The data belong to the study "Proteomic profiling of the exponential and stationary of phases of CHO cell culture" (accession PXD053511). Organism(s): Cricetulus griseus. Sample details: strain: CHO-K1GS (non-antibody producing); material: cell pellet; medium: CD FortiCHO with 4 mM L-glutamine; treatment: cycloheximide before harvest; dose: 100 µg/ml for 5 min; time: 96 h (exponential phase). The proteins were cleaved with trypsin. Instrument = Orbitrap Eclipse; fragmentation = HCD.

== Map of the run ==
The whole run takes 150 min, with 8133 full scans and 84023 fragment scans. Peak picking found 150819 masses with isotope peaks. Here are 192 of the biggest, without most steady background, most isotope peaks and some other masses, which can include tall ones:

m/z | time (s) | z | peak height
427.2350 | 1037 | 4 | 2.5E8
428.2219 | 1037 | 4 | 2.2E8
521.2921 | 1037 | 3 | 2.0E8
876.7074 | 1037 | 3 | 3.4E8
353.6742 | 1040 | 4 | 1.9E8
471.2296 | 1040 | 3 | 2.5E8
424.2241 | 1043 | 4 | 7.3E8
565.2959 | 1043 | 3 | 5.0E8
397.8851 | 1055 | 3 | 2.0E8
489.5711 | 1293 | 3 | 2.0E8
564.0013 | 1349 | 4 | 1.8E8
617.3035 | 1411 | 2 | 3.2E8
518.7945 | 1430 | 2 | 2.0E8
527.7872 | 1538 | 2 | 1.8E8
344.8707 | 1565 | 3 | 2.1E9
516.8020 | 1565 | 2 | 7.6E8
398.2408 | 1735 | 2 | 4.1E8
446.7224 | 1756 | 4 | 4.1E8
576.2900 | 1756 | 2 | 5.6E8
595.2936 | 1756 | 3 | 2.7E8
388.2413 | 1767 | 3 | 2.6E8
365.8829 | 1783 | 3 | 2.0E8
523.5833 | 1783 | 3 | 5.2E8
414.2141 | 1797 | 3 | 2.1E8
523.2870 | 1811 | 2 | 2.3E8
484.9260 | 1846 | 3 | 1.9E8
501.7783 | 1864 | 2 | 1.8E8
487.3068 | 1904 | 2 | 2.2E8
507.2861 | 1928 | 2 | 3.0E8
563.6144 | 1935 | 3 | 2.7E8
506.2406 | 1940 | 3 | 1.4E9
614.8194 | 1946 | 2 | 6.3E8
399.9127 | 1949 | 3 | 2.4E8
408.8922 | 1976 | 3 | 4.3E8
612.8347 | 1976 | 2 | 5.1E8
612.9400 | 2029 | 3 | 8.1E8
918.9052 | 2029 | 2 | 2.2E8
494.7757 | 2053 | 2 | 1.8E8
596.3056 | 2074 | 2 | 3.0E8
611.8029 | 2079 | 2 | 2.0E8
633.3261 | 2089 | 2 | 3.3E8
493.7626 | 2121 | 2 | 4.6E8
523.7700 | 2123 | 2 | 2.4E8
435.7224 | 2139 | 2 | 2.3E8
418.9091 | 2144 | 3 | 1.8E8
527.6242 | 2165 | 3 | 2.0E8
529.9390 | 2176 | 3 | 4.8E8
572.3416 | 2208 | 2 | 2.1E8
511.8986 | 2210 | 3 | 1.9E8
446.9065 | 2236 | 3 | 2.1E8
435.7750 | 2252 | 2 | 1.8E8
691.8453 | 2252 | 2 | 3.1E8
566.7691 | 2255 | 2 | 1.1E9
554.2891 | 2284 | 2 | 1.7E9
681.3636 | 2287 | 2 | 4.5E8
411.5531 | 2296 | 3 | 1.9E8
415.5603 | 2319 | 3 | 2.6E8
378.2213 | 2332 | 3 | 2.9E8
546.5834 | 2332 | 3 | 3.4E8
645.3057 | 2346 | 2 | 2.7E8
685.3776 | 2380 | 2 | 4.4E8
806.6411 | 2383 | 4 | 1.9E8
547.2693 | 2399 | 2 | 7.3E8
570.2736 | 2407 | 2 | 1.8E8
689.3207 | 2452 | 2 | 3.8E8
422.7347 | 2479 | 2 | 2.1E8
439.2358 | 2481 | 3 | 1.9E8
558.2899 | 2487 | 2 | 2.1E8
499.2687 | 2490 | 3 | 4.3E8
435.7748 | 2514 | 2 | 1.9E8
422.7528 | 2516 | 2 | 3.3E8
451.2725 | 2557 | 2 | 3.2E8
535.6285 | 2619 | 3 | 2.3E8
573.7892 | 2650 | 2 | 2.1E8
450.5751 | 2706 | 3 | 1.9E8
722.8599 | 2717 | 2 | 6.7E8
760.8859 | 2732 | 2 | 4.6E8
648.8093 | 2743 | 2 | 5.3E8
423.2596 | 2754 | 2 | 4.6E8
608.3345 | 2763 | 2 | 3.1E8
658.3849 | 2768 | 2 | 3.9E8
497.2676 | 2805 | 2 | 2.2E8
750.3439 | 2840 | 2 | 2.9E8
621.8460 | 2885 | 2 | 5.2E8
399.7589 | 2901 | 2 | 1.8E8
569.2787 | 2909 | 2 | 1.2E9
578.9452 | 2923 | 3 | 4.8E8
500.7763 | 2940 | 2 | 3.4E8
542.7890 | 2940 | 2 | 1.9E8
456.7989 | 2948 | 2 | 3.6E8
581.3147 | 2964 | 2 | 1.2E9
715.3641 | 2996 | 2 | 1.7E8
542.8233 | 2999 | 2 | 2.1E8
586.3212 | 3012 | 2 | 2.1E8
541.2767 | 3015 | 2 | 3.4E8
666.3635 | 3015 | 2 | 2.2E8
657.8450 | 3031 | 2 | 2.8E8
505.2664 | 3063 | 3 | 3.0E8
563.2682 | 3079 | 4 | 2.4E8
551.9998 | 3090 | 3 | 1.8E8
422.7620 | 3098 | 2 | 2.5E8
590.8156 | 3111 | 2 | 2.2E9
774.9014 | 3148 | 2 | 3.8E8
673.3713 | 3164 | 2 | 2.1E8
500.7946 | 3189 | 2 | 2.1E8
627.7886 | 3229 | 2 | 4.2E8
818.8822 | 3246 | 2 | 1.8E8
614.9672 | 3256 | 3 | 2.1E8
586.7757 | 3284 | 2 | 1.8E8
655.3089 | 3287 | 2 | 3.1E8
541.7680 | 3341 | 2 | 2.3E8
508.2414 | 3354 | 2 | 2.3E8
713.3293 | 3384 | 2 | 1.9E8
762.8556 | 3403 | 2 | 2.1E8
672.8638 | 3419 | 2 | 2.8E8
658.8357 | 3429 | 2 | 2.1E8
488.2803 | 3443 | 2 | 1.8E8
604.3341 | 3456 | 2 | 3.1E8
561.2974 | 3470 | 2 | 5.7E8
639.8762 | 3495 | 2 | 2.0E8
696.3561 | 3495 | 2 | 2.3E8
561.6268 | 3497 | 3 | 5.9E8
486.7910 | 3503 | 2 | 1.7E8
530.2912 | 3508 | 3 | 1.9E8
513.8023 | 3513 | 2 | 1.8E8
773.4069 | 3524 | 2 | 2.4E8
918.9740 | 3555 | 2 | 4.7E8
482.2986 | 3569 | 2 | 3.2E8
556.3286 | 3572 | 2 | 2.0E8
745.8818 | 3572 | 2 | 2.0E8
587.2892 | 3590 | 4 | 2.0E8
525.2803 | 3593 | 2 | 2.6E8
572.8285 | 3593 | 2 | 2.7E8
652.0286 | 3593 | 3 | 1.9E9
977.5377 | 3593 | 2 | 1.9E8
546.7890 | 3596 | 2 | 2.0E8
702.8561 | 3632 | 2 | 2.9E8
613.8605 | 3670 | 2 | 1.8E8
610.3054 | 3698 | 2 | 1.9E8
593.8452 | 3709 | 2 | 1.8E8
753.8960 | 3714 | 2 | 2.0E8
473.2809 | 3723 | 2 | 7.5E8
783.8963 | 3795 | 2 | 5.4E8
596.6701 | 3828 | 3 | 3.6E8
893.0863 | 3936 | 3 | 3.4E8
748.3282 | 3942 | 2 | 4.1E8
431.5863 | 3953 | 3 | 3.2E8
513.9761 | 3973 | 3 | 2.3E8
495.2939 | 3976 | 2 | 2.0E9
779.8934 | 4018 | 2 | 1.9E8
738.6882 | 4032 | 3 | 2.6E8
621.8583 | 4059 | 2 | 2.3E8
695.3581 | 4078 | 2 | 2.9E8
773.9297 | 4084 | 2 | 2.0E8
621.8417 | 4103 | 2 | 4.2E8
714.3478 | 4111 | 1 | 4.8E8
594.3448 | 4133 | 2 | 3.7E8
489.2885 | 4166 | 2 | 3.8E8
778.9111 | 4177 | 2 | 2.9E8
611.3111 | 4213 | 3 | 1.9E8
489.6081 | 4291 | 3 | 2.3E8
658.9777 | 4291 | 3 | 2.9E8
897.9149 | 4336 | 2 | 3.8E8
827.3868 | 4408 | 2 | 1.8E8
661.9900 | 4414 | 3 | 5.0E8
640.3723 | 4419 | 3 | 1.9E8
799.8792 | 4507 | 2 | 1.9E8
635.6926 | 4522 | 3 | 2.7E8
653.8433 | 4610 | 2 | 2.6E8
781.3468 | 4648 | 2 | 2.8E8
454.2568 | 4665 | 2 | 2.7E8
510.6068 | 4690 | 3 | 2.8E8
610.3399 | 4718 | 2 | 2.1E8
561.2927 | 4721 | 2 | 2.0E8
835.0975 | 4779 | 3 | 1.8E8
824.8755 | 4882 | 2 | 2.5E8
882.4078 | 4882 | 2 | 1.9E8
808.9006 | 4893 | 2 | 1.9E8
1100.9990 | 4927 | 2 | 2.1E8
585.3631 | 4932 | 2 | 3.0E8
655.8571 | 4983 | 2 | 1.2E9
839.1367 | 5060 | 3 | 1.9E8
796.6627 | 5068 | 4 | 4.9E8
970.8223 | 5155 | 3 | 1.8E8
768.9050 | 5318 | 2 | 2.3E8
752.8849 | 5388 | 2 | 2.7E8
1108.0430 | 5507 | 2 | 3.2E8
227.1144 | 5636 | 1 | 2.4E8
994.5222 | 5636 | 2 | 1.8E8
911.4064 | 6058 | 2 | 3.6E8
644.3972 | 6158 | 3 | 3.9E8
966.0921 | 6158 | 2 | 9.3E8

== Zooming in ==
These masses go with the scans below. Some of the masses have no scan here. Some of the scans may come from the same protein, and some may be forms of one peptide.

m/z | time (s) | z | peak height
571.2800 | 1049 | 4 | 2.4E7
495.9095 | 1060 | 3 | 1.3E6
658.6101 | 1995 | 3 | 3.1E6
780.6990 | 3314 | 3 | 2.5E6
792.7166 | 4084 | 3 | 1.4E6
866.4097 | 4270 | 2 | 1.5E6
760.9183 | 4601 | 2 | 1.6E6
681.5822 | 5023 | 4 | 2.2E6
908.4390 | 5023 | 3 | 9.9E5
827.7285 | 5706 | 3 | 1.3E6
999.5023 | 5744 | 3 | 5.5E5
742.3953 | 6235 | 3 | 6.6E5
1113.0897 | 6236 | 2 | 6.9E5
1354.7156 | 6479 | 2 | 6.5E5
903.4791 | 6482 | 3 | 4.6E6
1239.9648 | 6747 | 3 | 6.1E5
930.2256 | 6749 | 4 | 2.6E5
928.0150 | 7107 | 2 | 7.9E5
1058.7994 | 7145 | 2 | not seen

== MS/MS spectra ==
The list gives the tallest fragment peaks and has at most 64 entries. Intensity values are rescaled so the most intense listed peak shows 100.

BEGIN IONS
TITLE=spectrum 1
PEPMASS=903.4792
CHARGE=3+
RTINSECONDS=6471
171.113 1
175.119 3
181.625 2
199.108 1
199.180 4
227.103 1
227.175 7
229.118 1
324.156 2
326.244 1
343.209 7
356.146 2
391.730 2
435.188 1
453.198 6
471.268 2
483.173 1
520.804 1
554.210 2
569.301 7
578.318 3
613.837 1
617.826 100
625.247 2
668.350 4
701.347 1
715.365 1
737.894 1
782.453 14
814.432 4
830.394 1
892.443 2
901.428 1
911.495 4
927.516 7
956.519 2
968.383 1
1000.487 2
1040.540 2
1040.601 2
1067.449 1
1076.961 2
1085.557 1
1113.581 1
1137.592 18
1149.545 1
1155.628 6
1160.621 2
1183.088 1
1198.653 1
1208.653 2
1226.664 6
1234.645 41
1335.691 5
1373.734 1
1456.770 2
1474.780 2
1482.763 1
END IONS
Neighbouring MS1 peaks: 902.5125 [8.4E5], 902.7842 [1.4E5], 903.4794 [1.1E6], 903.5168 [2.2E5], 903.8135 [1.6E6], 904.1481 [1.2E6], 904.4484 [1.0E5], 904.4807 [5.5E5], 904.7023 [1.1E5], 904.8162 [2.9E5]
Candidates:
1) LLVGSTDQLLDAFTPPEEPTLQPAR (prob. 99%)
Protein: Ribosome biogenesis protein BOP1 (Bop1, G3HWM5)
Peak annotations:
* 171.113 = TP-CO internal
* 175.119 = y1
* 199.108 = TP internal
* 199.180 = a2
* 227.103 = PE internal
* 227.175 = b2
* 229.118 = LD internal
* 324.156 = PPE internal
* 326.244 = b3
* 343.209 = y3
* 356.146 = PEE internal
* 391.730 = y7++
* 435.188 = DAFT internal
* 453.198 = PPEE internal
* 471.268 = y4
* 569.301 = y10++
* 617.826 = y11++
* 668.350 = y12++
* 782.453 = y7
* 814.432 = b8
* 911.495 = y8
* 927.516 = b9
* 1040.540 = y9
* 1040.601 = b10
* 1137.592 = y10
* 1155.628 = b11
* 1183.088 = y22-H2O++
* 1208.653 = b12-H2O
* 1226.664 = b12
* 1234.645 = y11
* 1335.691 = y12
* 1373.734 = b13
* 1456.770 = b14-H2O
* 1474.780 = b14
* 1482.763 = y13

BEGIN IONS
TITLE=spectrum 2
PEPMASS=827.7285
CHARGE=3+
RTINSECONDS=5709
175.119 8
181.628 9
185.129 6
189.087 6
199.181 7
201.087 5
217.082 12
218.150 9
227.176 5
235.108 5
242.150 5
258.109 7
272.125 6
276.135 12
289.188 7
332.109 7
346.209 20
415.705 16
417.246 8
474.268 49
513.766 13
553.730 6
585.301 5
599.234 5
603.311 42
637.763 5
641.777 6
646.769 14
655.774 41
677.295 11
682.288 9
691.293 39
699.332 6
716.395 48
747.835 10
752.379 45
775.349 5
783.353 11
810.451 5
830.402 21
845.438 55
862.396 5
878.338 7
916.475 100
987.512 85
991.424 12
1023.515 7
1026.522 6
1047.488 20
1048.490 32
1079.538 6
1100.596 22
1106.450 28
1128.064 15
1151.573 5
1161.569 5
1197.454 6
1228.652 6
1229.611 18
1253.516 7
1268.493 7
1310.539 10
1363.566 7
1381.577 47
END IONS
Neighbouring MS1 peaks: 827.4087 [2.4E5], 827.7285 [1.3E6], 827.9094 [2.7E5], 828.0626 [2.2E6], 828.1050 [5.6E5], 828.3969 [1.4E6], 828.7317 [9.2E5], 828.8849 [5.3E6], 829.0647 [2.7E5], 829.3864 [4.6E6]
Candidates:
1) SEDSTKDDIDFGALAAEIEGAGAAK (prob. 99%)
Protein: Eukaryotic translation initiation factor 5B (Eif5b, A0A8C2LV21)
Peak annotations:
* 185.129 = AL internal
* 189.087 = a2
* 201.087 = AE internal
* 217.082 = b2
* 218.150 = y2
* 242.150 = GAL internal
* 258.109 = EGA internal
* 272.125 = AAE internal
* 276.135 = FGA internal
* 289.188 = y3
* 332.109 = b3
* 346.209 = y4
* 417.246 = y5
* 474.268 = y6
* 553.730 = b10++
* 585.301 = y7-H2O
* 603.311 = y7
* 646.769 = b12-H2O++
* 655.774 = b12++
* 682.288 = b13-H2O++
* 691.293 = b13++
* 716.395 = y8
* 747.835 = b14++
* 783.353 = b15++
* 845.438 = y9
* 878.338 = b8
* 916.475 = y10
* 987.512 = y11
* 991.424 = b9
* 1023.515 = y21-NH3++
* 1100.596 = y12
* 1106.450 = b10
* 1228.652 = y14
* 1253.516 = b11
* 1310.539 = b12
* 1363.566 = b13-H2O
* 1381.577 = b13

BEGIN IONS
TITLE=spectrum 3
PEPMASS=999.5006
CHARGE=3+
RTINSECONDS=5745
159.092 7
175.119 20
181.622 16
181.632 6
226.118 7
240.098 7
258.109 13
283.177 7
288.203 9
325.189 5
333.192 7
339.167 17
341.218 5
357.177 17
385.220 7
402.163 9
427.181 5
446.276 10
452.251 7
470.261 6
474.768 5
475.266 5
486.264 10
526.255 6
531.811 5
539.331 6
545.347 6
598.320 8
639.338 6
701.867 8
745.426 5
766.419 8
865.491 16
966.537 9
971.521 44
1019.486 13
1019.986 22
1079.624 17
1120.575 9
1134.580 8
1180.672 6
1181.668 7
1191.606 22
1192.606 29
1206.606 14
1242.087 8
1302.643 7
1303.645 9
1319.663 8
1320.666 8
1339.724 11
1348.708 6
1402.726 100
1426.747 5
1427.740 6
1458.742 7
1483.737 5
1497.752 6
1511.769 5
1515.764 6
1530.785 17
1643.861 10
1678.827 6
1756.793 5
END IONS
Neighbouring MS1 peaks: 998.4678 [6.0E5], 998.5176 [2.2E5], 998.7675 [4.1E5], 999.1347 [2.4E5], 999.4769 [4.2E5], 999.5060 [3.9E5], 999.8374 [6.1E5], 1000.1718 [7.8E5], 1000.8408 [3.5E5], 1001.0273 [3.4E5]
Candidates:
1) DLRPGNIVTITC[Carbamidomethyl]SSYQGYPEAEVLWK (prob. 99%)
Protein: CD276 antigen (Cd276, A0A9J7FXR4)
Peak annotations:
* 159.092 = immonium W
* 333.192 = y2
* 385.220 = b3
* 427.181 = PEAE internal
* 446.276 = y3
* 474.768 = b9-H2O++
* 475.266 = b9-H2O++ M+1
* 486.264 = y8++
* 526.255 = PEAEV internal
* 545.347 = y4
* 639.338 = PEAEVL internal
* 745.426 = y6
* 766.419 = b7
* 865.491 = b8
* 966.537 = b9
* 971.521 = y8
* 1079.624 = b10
* 1134.580 = y9
* 1180.672 = b11
* 1181.668 = b11 M+1
* 1191.606 = y10
* 1192.606 = y10 M+1
* 1302.643 = y11-NH3
* 1303.645 = y11-NH3 M+1
* 1319.663 = y11
* 1320.666 = y11 M+1
* 1427.740 = b13
* 1497.752 = b14-NH3

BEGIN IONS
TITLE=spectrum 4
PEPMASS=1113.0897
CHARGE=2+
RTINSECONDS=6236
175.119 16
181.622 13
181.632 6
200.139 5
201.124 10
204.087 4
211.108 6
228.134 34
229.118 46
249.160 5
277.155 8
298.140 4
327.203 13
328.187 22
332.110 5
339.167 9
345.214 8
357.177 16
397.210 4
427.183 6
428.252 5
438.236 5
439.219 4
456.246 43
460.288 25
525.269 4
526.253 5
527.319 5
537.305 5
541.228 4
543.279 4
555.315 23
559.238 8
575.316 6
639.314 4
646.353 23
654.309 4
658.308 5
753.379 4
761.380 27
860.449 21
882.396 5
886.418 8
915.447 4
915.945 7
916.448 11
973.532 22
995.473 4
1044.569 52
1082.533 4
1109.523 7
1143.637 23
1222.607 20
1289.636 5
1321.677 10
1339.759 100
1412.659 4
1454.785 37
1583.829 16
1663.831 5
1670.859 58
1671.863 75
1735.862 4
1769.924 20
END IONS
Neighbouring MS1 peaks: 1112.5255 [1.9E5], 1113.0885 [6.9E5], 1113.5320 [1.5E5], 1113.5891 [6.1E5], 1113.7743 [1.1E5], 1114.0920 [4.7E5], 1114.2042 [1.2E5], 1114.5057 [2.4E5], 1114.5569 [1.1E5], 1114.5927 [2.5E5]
Candidates:
1) VEVQVSEDPVVALVDADATLR (prob. 99%)
Protein: CD276 antigen (Cd276, A0A9J7FXR4)
Peak annotations:
* 175.119 = y1
* 200.139 = VQ-CO internal
* 201.124 = a2
* 211.108 = b2-H2O
* 228.134 = VQ internal
* 229.118 = b2
* 327.203 = VQV internal
* 328.187 = b3
* 332.110 = SED internal
* 339.167 = EVQ-H2O internal
* 357.177 = EVQ internal
* 428.252 = a4
* 438.236 = b4-H2O
* 439.219 = b4-NH3
* 456.246 = b4
* 460.288 = y4
* 527.319 = a5
* 537.305 = b5-H2O
* 555.315 = b5
* 575.316 = y5
* 646.353 = y6
* 753.379 = b7-H2O
* 761.380 = y7
* 860.449 = y8
* 886.418 = b8
* 973.532 = y9
* 1044.569 = y10
* 1082.533 = b10
* 1143.637 = y11
* 1339.759 = y13
* 1454.785 = y14
* 1583.829 = y15
* 1670.859 = y16
* 1671.863 = y16 M+1
* 1769.924 = y17

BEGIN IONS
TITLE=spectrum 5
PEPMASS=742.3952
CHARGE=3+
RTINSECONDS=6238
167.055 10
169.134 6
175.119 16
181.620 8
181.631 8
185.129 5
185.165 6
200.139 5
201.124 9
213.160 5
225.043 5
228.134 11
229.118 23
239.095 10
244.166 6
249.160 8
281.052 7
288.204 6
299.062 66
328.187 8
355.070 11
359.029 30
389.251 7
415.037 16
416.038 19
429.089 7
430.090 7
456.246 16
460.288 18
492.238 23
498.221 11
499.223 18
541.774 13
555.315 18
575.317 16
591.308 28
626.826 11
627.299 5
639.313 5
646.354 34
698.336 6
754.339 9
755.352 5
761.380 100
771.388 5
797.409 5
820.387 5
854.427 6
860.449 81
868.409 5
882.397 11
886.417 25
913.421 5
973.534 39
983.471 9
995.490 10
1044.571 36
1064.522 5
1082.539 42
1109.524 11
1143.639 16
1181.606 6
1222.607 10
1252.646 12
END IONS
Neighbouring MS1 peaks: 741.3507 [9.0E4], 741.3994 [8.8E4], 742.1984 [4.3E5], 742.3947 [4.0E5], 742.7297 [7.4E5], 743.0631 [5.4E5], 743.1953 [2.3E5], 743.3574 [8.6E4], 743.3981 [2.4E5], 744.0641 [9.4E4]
Same neutral mass as scan 4, at another charge and at about the same time. Shared peaks include scan 4's y4, y5, y6, y7, y8, y9, y10 and y11.
Candidates:
1) VEVQVSEDPVVALVDADATLR (prob. 99%)
Protein: CD276 antigen (Cd276, A0A9J7FXR4)
Peak annotations:
* 175.119 = y1
* 185.129 = AL internal
* 185.165 = LV-CO internal
* 200.139 = VQ-CO internal
* 201.124 = a2
* 213.160 = LV internal
* 228.134 = VQ internal
* 229.118 = b2
* 288.204 = y2
* 328.187 = b3
* 389.251 = y3
* 456.246 = b4
* 460.288 = y4
* 555.315 = b5
* 575.317 = y5
* 646.354 = y6
* 761.380 = y7
* 771.388 = b7
* 860.449 = y8
* 868.409 = b8-H2O
* 886.417 = b8
* 973.534 = y9
* 983.471 = b9
* 1044.571 = y10
* 1064.522 = b10-H2O
* 1082.539 = b10
* 1143.639 = y11
* 1181.606 = b11
* 1252.646 = b12

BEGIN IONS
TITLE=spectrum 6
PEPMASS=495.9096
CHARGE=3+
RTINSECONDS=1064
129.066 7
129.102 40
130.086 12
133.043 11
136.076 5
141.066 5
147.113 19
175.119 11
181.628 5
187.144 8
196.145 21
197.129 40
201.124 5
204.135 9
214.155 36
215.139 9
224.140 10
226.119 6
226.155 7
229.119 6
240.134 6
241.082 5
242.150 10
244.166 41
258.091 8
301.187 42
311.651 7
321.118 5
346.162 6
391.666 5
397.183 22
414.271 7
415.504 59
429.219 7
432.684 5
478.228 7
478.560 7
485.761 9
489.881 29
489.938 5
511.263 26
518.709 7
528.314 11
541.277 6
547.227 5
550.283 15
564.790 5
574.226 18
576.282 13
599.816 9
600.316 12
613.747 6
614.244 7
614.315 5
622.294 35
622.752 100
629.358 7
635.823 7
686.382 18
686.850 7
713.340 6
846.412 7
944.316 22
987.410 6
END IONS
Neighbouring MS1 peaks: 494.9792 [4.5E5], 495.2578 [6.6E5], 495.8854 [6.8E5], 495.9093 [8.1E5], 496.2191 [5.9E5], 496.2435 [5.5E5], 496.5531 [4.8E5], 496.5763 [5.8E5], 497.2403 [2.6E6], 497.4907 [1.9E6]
Candidates:
1) EERPQC[Carbamidomethyl]GTNGLPK (prob. 99%)
Protein: RIKEN cDNA 1810037I17 gene (C1H4orf3, G3I8Y1)
Peak annotations:
* 129.102 = y1-H2O
* 130.086 = y1-NH3
* 133.043 = immonium C(cam)
* 147.113 = y1
* 226.155 = y2-H2O
* 241.082 = b2-H2O
* 244.166 = y2
* 311.651 = b5-H2O++
* 391.666 = b6-H2O++
* 397.183 = b3-H2O
* 414.271 = y4
* 511.263 = ERPQ internal
* 528.314 = y5
* 614.315 = y11++
* 622.294 = b5-H2O
* 629.358 = y6
* 686.382 = y7
* 846.412 = y8
Likely co-fragmented peptide: QLPC[Carbamidomethyl]NC[Carbamidomethyl]HGSMPGK, charge 3, m/z 495.89; its peaks: y2 204.135, b2 242.150, y3 301.187, y6 576.282, y7 713.340, y9 987.410

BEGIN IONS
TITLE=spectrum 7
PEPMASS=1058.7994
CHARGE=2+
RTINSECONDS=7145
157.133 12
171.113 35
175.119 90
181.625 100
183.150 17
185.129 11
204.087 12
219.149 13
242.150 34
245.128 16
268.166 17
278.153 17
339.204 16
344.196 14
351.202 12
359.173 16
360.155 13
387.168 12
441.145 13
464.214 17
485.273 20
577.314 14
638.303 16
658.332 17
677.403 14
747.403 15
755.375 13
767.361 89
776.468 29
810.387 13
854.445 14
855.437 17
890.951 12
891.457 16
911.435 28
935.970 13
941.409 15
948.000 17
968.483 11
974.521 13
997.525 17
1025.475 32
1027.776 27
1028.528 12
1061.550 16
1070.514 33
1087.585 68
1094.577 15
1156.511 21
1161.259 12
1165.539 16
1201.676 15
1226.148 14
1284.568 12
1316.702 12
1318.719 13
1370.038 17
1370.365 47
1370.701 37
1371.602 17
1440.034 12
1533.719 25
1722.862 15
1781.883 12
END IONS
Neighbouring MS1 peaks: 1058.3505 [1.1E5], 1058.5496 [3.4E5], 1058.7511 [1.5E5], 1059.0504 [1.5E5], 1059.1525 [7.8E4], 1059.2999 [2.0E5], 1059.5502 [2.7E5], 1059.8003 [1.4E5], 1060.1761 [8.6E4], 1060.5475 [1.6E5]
Candidates: no peptide assigned

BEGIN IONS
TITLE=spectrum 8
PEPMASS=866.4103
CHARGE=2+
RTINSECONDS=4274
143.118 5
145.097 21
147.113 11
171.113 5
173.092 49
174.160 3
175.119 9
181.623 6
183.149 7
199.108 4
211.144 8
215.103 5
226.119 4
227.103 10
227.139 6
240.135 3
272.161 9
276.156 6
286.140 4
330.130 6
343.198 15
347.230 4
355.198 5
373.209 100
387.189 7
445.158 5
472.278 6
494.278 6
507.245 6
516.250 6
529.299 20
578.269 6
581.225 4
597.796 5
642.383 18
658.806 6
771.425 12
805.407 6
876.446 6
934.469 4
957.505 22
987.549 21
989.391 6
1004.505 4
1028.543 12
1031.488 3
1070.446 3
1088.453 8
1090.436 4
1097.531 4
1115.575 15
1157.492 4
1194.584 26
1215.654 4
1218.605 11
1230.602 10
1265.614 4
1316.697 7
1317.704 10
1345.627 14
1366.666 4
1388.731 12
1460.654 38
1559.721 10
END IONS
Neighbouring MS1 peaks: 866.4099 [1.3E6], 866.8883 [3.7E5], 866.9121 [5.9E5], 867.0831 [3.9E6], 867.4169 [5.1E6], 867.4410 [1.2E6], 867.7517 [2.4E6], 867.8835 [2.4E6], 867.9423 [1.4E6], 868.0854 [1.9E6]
Candidates:
1) TAVDDDSAWELGVPEK (prob. 99%)
Protein: N-alpha-acetyltransferase 35, NatC auxiliary subunit (H671_3g10408, A0A061I6Y5)
Peak annotations:
* 145.097 = a2
* 147.113 = y1
* 173.092 = b2
* 199.108 = PE-CO internal
* 215.103 = VD internal
* 227.103 = PE internal
* 272.161 = b3
* 276.156 = y2
* 286.140 = AVD internal
* 330.130 = VDD internal
* 355.198 = y3-H2O
* 373.209 = y3
* 387.189 = b4
* 445.158 = VDDD internal
* 472.278 = y4
* 529.299 = y5
* 642.383 = y6
* 771.425 = y7
* 957.505 = y8
* 1028.543 = y9
* 1090.436 = b10
* 1115.575 = y10
* 1230.602 = y11
* 1345.627 = y12
* 1460.654 = y13
* 1559.721 = y14
Likely co-fragmented peptide: GIYKDDIAQVDYVEPSQNTISLK, charge 3, m/z 866.11; its peaks: b2 171.113, y3 347.230, b7 805.407, b8 876.446, y9 987.549, b9 1004.505, y11 1215.654, b11 1218.605

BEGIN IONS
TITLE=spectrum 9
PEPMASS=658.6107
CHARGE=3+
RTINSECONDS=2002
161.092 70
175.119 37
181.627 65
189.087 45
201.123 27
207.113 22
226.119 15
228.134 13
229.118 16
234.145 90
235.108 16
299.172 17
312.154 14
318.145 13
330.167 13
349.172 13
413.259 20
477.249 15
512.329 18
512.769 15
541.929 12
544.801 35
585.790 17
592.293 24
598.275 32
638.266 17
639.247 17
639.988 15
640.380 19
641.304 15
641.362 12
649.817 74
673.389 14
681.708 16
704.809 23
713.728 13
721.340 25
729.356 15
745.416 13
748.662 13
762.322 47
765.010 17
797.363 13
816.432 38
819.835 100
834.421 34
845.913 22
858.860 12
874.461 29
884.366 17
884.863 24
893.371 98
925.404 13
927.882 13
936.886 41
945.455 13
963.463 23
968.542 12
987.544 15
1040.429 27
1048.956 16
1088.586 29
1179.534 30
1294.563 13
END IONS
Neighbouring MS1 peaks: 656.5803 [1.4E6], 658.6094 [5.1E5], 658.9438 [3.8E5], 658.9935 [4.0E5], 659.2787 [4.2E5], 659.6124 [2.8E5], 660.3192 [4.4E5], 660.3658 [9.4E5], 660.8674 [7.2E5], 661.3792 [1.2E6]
Candidates:
1) TSFDDNDSEELEDKDSK (prob. 99%)
Protein: Eukaryotic translation initiation factor 5B (Eif5b, A0A8C2LV21)
Peak annotations:
* 161.092 = a2
* 189.087 = b2
* 207.113 = SF-CO internal
* 234.145 = y2
* 235.108 = SF internal
* 318.145 = b3-H2O
* 349.172 = y3
* 592.293 = y5
* 704.809 = y12++
* 721.340 = y6
* 762.322 = y13++
* 819.835 = y14++
* 834.421 = y7
* 884.366 = y15-H2O++
* 884.863 = y15-NH3++
* 893.371 = y15++
* 927.882 = y16-H2O++
* 936.886 = y16++
* 945.455 = y8-H2O
* 963.463 = y8
* 1179.534 = y10
* 1294.563 = y11

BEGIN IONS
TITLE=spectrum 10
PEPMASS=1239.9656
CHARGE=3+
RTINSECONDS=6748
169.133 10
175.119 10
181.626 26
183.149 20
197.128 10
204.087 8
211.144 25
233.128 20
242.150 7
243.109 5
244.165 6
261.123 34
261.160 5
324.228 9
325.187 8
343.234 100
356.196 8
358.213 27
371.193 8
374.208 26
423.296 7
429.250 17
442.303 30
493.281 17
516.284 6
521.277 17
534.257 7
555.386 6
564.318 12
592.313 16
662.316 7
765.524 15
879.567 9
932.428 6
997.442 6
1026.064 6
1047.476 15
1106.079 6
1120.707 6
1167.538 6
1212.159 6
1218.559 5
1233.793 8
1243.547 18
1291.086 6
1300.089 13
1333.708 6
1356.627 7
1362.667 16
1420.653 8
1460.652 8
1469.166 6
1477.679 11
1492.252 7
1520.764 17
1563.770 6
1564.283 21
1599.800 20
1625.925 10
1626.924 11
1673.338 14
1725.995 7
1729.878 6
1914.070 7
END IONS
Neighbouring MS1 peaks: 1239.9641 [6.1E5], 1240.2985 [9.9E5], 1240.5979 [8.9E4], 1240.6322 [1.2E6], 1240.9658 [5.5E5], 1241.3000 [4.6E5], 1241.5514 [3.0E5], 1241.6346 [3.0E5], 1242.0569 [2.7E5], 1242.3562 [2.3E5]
Candidates:
1) YPLFASGSDDGSVIVC[Carbamidomethyl]HGMVYNDLLQNPLLVPVK (prob. 90%)
Protein: Ribosome biogenesis protein BOP1 (Bop1, G3HWM5)
Peak annotations:
* 233.128 = a2
* 261.123 = b2
* 324.228 = PLL internal
* 325.187 = NPL internal
* 343.234 = y3
* 356.196 = b3-H2O
* 358.213 = PLF internal
* 374.208 = b3
* 423.296 = PLLV internal
* 429.250 = PLFA internal
* 442.303 = y4
* 493.281 = a4
* 516.284 = PLFAS internal
* 521.277 = b4
* 555.386 = y5
* 564.318 = a5
* 592.313 = b5
* 765.524 = y7
* 879.567 = y8
* 997.442 = b19++
* 1120.707 = y10
* 1233.793 = y11
* 1563.770 = y29++
* 1625.925 = y14
* 1626.924 = y14 M+1

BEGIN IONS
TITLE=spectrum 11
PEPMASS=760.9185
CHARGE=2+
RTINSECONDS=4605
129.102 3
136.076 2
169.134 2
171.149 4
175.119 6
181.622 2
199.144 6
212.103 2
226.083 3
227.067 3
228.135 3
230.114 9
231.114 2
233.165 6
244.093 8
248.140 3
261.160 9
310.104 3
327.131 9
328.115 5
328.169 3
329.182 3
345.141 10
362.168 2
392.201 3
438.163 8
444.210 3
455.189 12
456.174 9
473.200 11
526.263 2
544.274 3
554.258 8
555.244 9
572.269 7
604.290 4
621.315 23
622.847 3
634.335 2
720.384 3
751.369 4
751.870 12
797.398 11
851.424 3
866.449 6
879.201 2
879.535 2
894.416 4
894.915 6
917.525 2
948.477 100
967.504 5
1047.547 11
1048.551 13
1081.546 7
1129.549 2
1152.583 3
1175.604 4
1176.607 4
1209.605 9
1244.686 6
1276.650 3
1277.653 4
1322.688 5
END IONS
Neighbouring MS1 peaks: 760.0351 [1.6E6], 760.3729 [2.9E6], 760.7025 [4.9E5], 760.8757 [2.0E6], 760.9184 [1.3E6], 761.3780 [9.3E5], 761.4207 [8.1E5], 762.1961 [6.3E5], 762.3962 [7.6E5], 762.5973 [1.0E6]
Candidates:
1) VVLGANGIYSC[Carbamidomethyl]LVR (prob. 90%)
Protein: CD276 antigen (Cd276, A0A9J7FXR4)
Peak annotations:
* 136.076 = immonium Y
* 171.149 = a2
* 175.119 = y1
* 199.144 = b2
* 634.335 = y5
* 797.398 = y6
* 967.504 = y8
* 1081.546 = y9
* 1152.583 = y10
* 1209.605 = y11
* 1322.688 = y12
Likely co-fragmented peptide: QDTQVPMVPYWR, charge 2, m/z 760.37; its peaks: b2 244.093, b3 345.141, b4 473.200, b5 572.269, y4 621.315, y5 720.384, y6 851.424, y7 948.477, y8 1047.547, y9 1175.604, y10 1276.650

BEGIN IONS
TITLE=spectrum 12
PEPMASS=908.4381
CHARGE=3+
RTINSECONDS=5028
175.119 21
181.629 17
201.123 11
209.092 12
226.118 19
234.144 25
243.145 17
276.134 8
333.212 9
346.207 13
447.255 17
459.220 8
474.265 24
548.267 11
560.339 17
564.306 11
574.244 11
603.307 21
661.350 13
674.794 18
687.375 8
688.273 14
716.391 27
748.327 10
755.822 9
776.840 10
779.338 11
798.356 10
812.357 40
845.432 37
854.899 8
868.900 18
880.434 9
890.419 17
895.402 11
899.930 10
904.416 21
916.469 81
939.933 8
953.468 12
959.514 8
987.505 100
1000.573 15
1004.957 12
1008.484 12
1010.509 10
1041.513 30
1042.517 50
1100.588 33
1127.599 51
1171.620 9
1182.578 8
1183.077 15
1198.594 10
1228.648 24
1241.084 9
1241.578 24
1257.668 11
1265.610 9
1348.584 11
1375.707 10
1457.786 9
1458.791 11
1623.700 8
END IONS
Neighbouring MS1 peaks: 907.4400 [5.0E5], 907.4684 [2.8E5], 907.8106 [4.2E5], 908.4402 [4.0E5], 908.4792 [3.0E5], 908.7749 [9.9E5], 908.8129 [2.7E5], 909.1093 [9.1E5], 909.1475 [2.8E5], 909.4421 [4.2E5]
Relative to scan 2, this peptide measures about 242.13 Da heavier. The peaks in common include that scan's y6, y7, y8, y9, y10, y11, y12 and y14. Moved by the same mass, divided by the ion's charge: that scan's b2 to 459.220 (b4 here), b3 to 574.244 (b5 here), b10 to 1348.584 (b12 here), b10++ to 674.794 (b12++ here), b12++ to 776.840 (b14++ here).
Candidates:
1) NKSEDSTKDDIDFGALAAEIEGAGAAK (prob. 99%)
Protein: Eukaryotic translation initiation factor 5B (Eif5b, A0A8C2LV21)
Peak annotations:
* 201.123 = y2-NH3
* 226.118 = b2-NH3
* 243.145 = b2
* 276.134 = FGA internal
* 346.207 = y4
* 459.220 = b4
* 474.265 = y6
* 574.244 = b5
* 603.307 = y7
* 674.794 = b12++
* 716.391 = y8
* 748.327 = b13++
* 776.840 = b14++
* 812.357 = b15++
* 845.432 = y9
* 868.900 = b16++
* 890.419 = b8
* 904.416 = b17++
* 916.469 = y10
* 939.933 = b18++
* 987.505 = y11
* 1100.588 = y12
* 1171.620 = y13
* 1228.648 = y14
* 1241.084 = y25++
* 1241.578 = y25++ M+1
* 1348.584 = b12
* 1375.707 = y15
* 1623.700 = b15
Likely co-fragmented peptide: AGHQSAAASNLSGLSLQEAQQILNVSK, charge 3, m/z 908.14; its peaks: y2 234.144, y3 333.212, y4 447.255, y5 560.339, b10 895.402, y9 1000.573, b11 1008.484, y11 1257.668, b14 1265.610, y13 1457.786

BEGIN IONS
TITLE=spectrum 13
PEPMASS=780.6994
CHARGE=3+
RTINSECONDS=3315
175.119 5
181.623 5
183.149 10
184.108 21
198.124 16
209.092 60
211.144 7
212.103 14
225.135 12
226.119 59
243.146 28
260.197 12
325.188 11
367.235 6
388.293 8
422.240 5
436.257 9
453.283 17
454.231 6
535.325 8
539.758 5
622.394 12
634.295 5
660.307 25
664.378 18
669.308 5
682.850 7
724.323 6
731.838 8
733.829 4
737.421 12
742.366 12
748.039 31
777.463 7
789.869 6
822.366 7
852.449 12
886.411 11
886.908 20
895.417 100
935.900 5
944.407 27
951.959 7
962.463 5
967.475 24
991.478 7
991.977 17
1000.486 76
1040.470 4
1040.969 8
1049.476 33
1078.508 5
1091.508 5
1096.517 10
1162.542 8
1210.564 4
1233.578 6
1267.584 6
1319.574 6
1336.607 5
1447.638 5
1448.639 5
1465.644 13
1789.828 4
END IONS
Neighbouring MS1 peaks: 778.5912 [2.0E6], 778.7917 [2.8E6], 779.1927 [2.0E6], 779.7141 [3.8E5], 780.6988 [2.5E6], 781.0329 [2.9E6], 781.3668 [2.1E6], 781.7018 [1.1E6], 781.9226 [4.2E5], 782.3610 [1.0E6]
Candidates:
1) NKPLPNIES[Phospho]GNEDDDSFKIK (prob. 98%)
Protein: Eukaryotic translation initiation factor 5B (Eif5b, A0A8C2LV21)
Peak annotations:
* 183.149 = PL-CO internal
* 184.108 = PN-CO internal
* 211.144 = PL internal
* 212.103 = PN internal
* 225.135 = b2-H2O
* 226.119 = b2-NH3
* 243.146 = b2
* 260.197 = y2
* 325.188 = LPN internal
* 388.293 = y3
* 422.240 = PLPN internal
* 436.257 = b4-NH3
* 453.283 = b4
* 454.231 = PNIE internal
* 535.325 = PLPNI internal
* 539.758 = y9-H2O++
* 622.394 = y5
* 634.295 = y11++
* 664.378 = b6
* 737.421 = y6
* 748.039 = precursor-H3PO4+++
* 777.463 = b7
* 789.869 = y14-H3PO4++
* 852.449 = y7
* 895.417 = y16-H3PO4++
* 935.900 = y16-NH3++
* 944.407 = y16++
* 951.959 = y17-H3PO4++
* 967.475 = y8
* 1000.486 = y18-H3PO4++
* 1040.470 = y18-H2O++
* 1040.969 = y18-NH3++
* 1049.476 = y18++
* 1078.508 = y9-H2O
* 1096.517 = y9
* 1210.564 = y10
* 1267.584 = y11
* 1336.607 = y12-H3PO4
* 1465.644 = y13-H3PO4
* 1789.828 = y16-H3PO4

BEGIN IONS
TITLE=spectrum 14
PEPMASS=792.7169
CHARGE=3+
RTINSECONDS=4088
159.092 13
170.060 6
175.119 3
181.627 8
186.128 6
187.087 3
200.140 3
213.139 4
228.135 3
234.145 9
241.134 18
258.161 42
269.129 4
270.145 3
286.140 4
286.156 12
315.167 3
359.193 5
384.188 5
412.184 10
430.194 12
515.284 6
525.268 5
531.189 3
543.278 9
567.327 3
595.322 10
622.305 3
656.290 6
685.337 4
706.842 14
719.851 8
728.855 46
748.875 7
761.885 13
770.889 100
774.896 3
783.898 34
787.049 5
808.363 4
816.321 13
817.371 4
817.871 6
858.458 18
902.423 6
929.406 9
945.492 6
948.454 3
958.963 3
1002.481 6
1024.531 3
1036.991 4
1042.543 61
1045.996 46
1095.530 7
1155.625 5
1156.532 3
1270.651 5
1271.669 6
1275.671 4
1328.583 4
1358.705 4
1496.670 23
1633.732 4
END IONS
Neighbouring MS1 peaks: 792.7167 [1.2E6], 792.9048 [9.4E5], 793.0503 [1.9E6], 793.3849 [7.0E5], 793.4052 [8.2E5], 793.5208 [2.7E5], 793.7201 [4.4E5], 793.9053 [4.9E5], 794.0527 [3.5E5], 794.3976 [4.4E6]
Candidates:
1) WVSSLAVHPAGDNIIC[Carbamidomethyl]GSYDSK (prob. 99%)
Protein: Ribosome biogenesis protein BOP1 (Bop1, G3HWM5)
Peak annotations:
* 159.092 = immonium W
* 234.145 = y2
* 258.161 = a2
* 286.156 = b2
* 359.193 = SSLA internal
* 656.290 = y6
* 808.363 = y15-H2O++
* 816.321 = y7
* 817.371 = y15++
* 817.871 = y15++ M+1
* 902.423 = y17++
* 929.406 = y8
* 958.963 = y18++
* 1002.481 = y19++
* 1036.991 = y20-H2O++
* 1045.996 = y20++
* 1095.530 = y21++
* 1156.532 = y10
* 1328.583 = y12
* 1496.670 = y14
* 1633.732 = y15

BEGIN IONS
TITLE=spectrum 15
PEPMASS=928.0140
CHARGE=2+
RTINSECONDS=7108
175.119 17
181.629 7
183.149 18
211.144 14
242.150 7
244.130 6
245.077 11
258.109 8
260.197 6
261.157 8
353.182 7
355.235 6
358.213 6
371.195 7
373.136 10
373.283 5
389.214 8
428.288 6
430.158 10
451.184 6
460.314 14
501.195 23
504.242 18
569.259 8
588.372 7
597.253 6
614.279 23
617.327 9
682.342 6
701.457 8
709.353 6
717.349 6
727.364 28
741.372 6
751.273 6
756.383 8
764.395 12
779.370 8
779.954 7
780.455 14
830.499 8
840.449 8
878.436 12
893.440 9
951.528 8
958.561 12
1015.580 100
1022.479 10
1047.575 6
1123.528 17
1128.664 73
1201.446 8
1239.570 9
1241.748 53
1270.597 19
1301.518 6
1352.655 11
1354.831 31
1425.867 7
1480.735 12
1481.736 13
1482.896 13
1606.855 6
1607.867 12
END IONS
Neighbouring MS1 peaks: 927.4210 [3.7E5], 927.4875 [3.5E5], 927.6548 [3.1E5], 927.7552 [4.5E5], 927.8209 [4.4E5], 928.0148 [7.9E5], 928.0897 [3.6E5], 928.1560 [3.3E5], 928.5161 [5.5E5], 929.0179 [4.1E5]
Candidates:
1) DEQGALLLGQELQSLLK (prob. 99%)
Protein: High mobility group protein 2-like 1 (H671_3g9991, A0A061I8V6)
Peak annotations:
* 242.150 = LQ internal
* 245.077 = b2
* 258.109 = EQ internal
* 260.197 = y2
* 353.182 = QEL-H2O internal
* 355.235 = GALL internal
* 371.195 = QEL internal
* 373.136 = b3
* 373.283 = y3
* 430.158 = b4
* 460.314 = y4
* 501.195 = b5
* 588.372 = y5
* 597.253 = b6-NH3
* 614.279 = b6
* 701.457 = y6
* 709.353 = b7-H2O
* 727.364 = b7
* 830.499 = y7
* 840.449 = b8
* 958.561 = y8
* 1015.580 = y9
* 1128.664 = y10
* 1241.748 = y11
* 1354.831 = y12
* 1425.867 = y13
* 1482.896 = y14

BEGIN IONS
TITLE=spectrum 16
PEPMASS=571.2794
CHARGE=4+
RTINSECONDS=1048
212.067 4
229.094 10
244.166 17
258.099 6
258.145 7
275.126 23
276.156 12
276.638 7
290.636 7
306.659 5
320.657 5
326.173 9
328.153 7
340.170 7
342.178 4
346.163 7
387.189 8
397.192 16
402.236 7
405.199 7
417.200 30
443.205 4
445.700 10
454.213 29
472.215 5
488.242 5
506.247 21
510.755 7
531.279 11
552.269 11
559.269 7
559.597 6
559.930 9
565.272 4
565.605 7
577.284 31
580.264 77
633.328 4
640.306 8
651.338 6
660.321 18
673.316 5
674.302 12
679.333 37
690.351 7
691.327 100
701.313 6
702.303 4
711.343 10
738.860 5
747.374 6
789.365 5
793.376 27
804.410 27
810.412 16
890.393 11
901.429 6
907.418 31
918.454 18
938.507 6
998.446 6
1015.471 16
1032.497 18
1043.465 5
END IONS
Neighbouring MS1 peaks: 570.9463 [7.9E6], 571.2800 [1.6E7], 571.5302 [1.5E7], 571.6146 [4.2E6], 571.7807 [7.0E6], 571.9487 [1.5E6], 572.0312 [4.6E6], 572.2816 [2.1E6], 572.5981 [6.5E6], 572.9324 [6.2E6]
Candidates:
1) ADREPAAVKPTENNEEESAPK (prob. 99%)
Protein: Eukaryotic translation initiation factor 5B (Eif5b, A0A8C2LV21)
Peak annotations:
* 244.166 = y2
* 320.657 = b6++
* 328.153 = PTE internal
* 397.192 = b8-NH3++
* 402.236 = y4
* 443.205 = y8-H2O++
* 472.215 = b4
* 531.279 = y5
* 633.328 = b12++
* 640.306 = b6
* 660.321 = y6
* 690.351 = b13++
* 711.343 = b7
* 738.860 = b14-NH3++
* 747.374 = b14++
* 789.365 = y7
* 810.412 = b8
* 938.507 = b9
Likely co-fragmented peptide: HHAAYVNNLNATEEK, charge 3, m/z 570.95; its peaks: b2 275.126, y2 276.156, b3 346.163, y3 405.199, b4 417.200, y4 506.247, y5 577.284, b5 580.264, b6 679.333, y6 691.327, b7 793.376, y7 804.410, b8 907.418, y8 918.454, y9 1032.497

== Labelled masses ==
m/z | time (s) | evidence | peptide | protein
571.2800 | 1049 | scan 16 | ADREPAAVKPTENNEEESAPK | Eif5b
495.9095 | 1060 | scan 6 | EERPQC[Carbamidomethyl]GTNGLPK | C1H4orf3
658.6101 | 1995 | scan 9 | TSFDDNDSEELEDKDSK | Eif5b
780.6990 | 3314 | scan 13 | NKPLPNIES[Phospho]GNEDDDSFKIK | Eif5b
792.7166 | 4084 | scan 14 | WVSSLAVHPAGDNIIC[Carbamidomethyl]GSYDSK | Bop1
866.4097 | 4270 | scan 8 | TAVDDDSAWELGVPEK | N-alpha-acetyltransferase 35, NatC auxiliary subunit (A0A061I6Y5)
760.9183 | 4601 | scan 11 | VVLGANGIYSC[Carbamidomethyl]LVR | Cd276
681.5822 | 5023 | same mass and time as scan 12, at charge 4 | NKSEDSTKDDIDFGALAAEIEGAGAAK | Eif5b
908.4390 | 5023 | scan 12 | NKSEDSTKDDIDFGALAAEIEGAGAAK | Eif5b
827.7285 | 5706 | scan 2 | SEDSTKDDIDFGALAAEIEGAGAAK | Eif5b
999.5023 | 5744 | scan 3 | DLRPGNIVTITC[Carbamidomethyl]SSYQGYPEAEVLWK | Cd276
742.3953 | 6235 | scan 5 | VEVQVSEDPVVALVDADATLR | Cd276
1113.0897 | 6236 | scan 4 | VEVQVSEDPVVALVDADATLR | Cd276
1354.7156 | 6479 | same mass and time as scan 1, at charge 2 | LLVGSTDQLLDAFTPPEEPTLQPAR | Bop1
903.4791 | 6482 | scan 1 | LLVGSTDQLLDAFTPPEEPTLQPAR | Bop1
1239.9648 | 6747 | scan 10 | YPLFASGSDDGSVIVC[Carbamidomethyl]HGMVYNDLLQNPLLVPVK | Bop1
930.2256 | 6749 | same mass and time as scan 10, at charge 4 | YPLFASGSDDGSVIVC[Carbamidomethyl]HGMVYNDLLQNPLLVPVK | Bop1
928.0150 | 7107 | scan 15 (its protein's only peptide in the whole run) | DEQGALLLGQELQSLLK | High mobility group protein 2-like 1 (A0A061I8V6) (rests on one peptide)
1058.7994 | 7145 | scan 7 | not assigned | -

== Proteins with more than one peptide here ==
- Scans 1, 10 and 14: 3 peptides of Ribosome biogenesis protein BOP1 (Bop1, G3HWM5). These scans cover residues 476-500, 608-629 and 661-694 of its 732 residues.
- Scans 2, 9, 12, 13 and 16: 5 peptides of Eukaryotic translation initiation factor 5B (Eif5b, A0A8C2LV21). These scans cover residues 7-33, 74-94, 107-123 and 206-225 of its 1217 residues.
- Scans 3, 4, 5 and 11: 3 peptides of CD276 antigen (Cd276, A0A9J7FXR4). These scans cover residues 55-75, 180-205 and 236-249 of its 360 residues.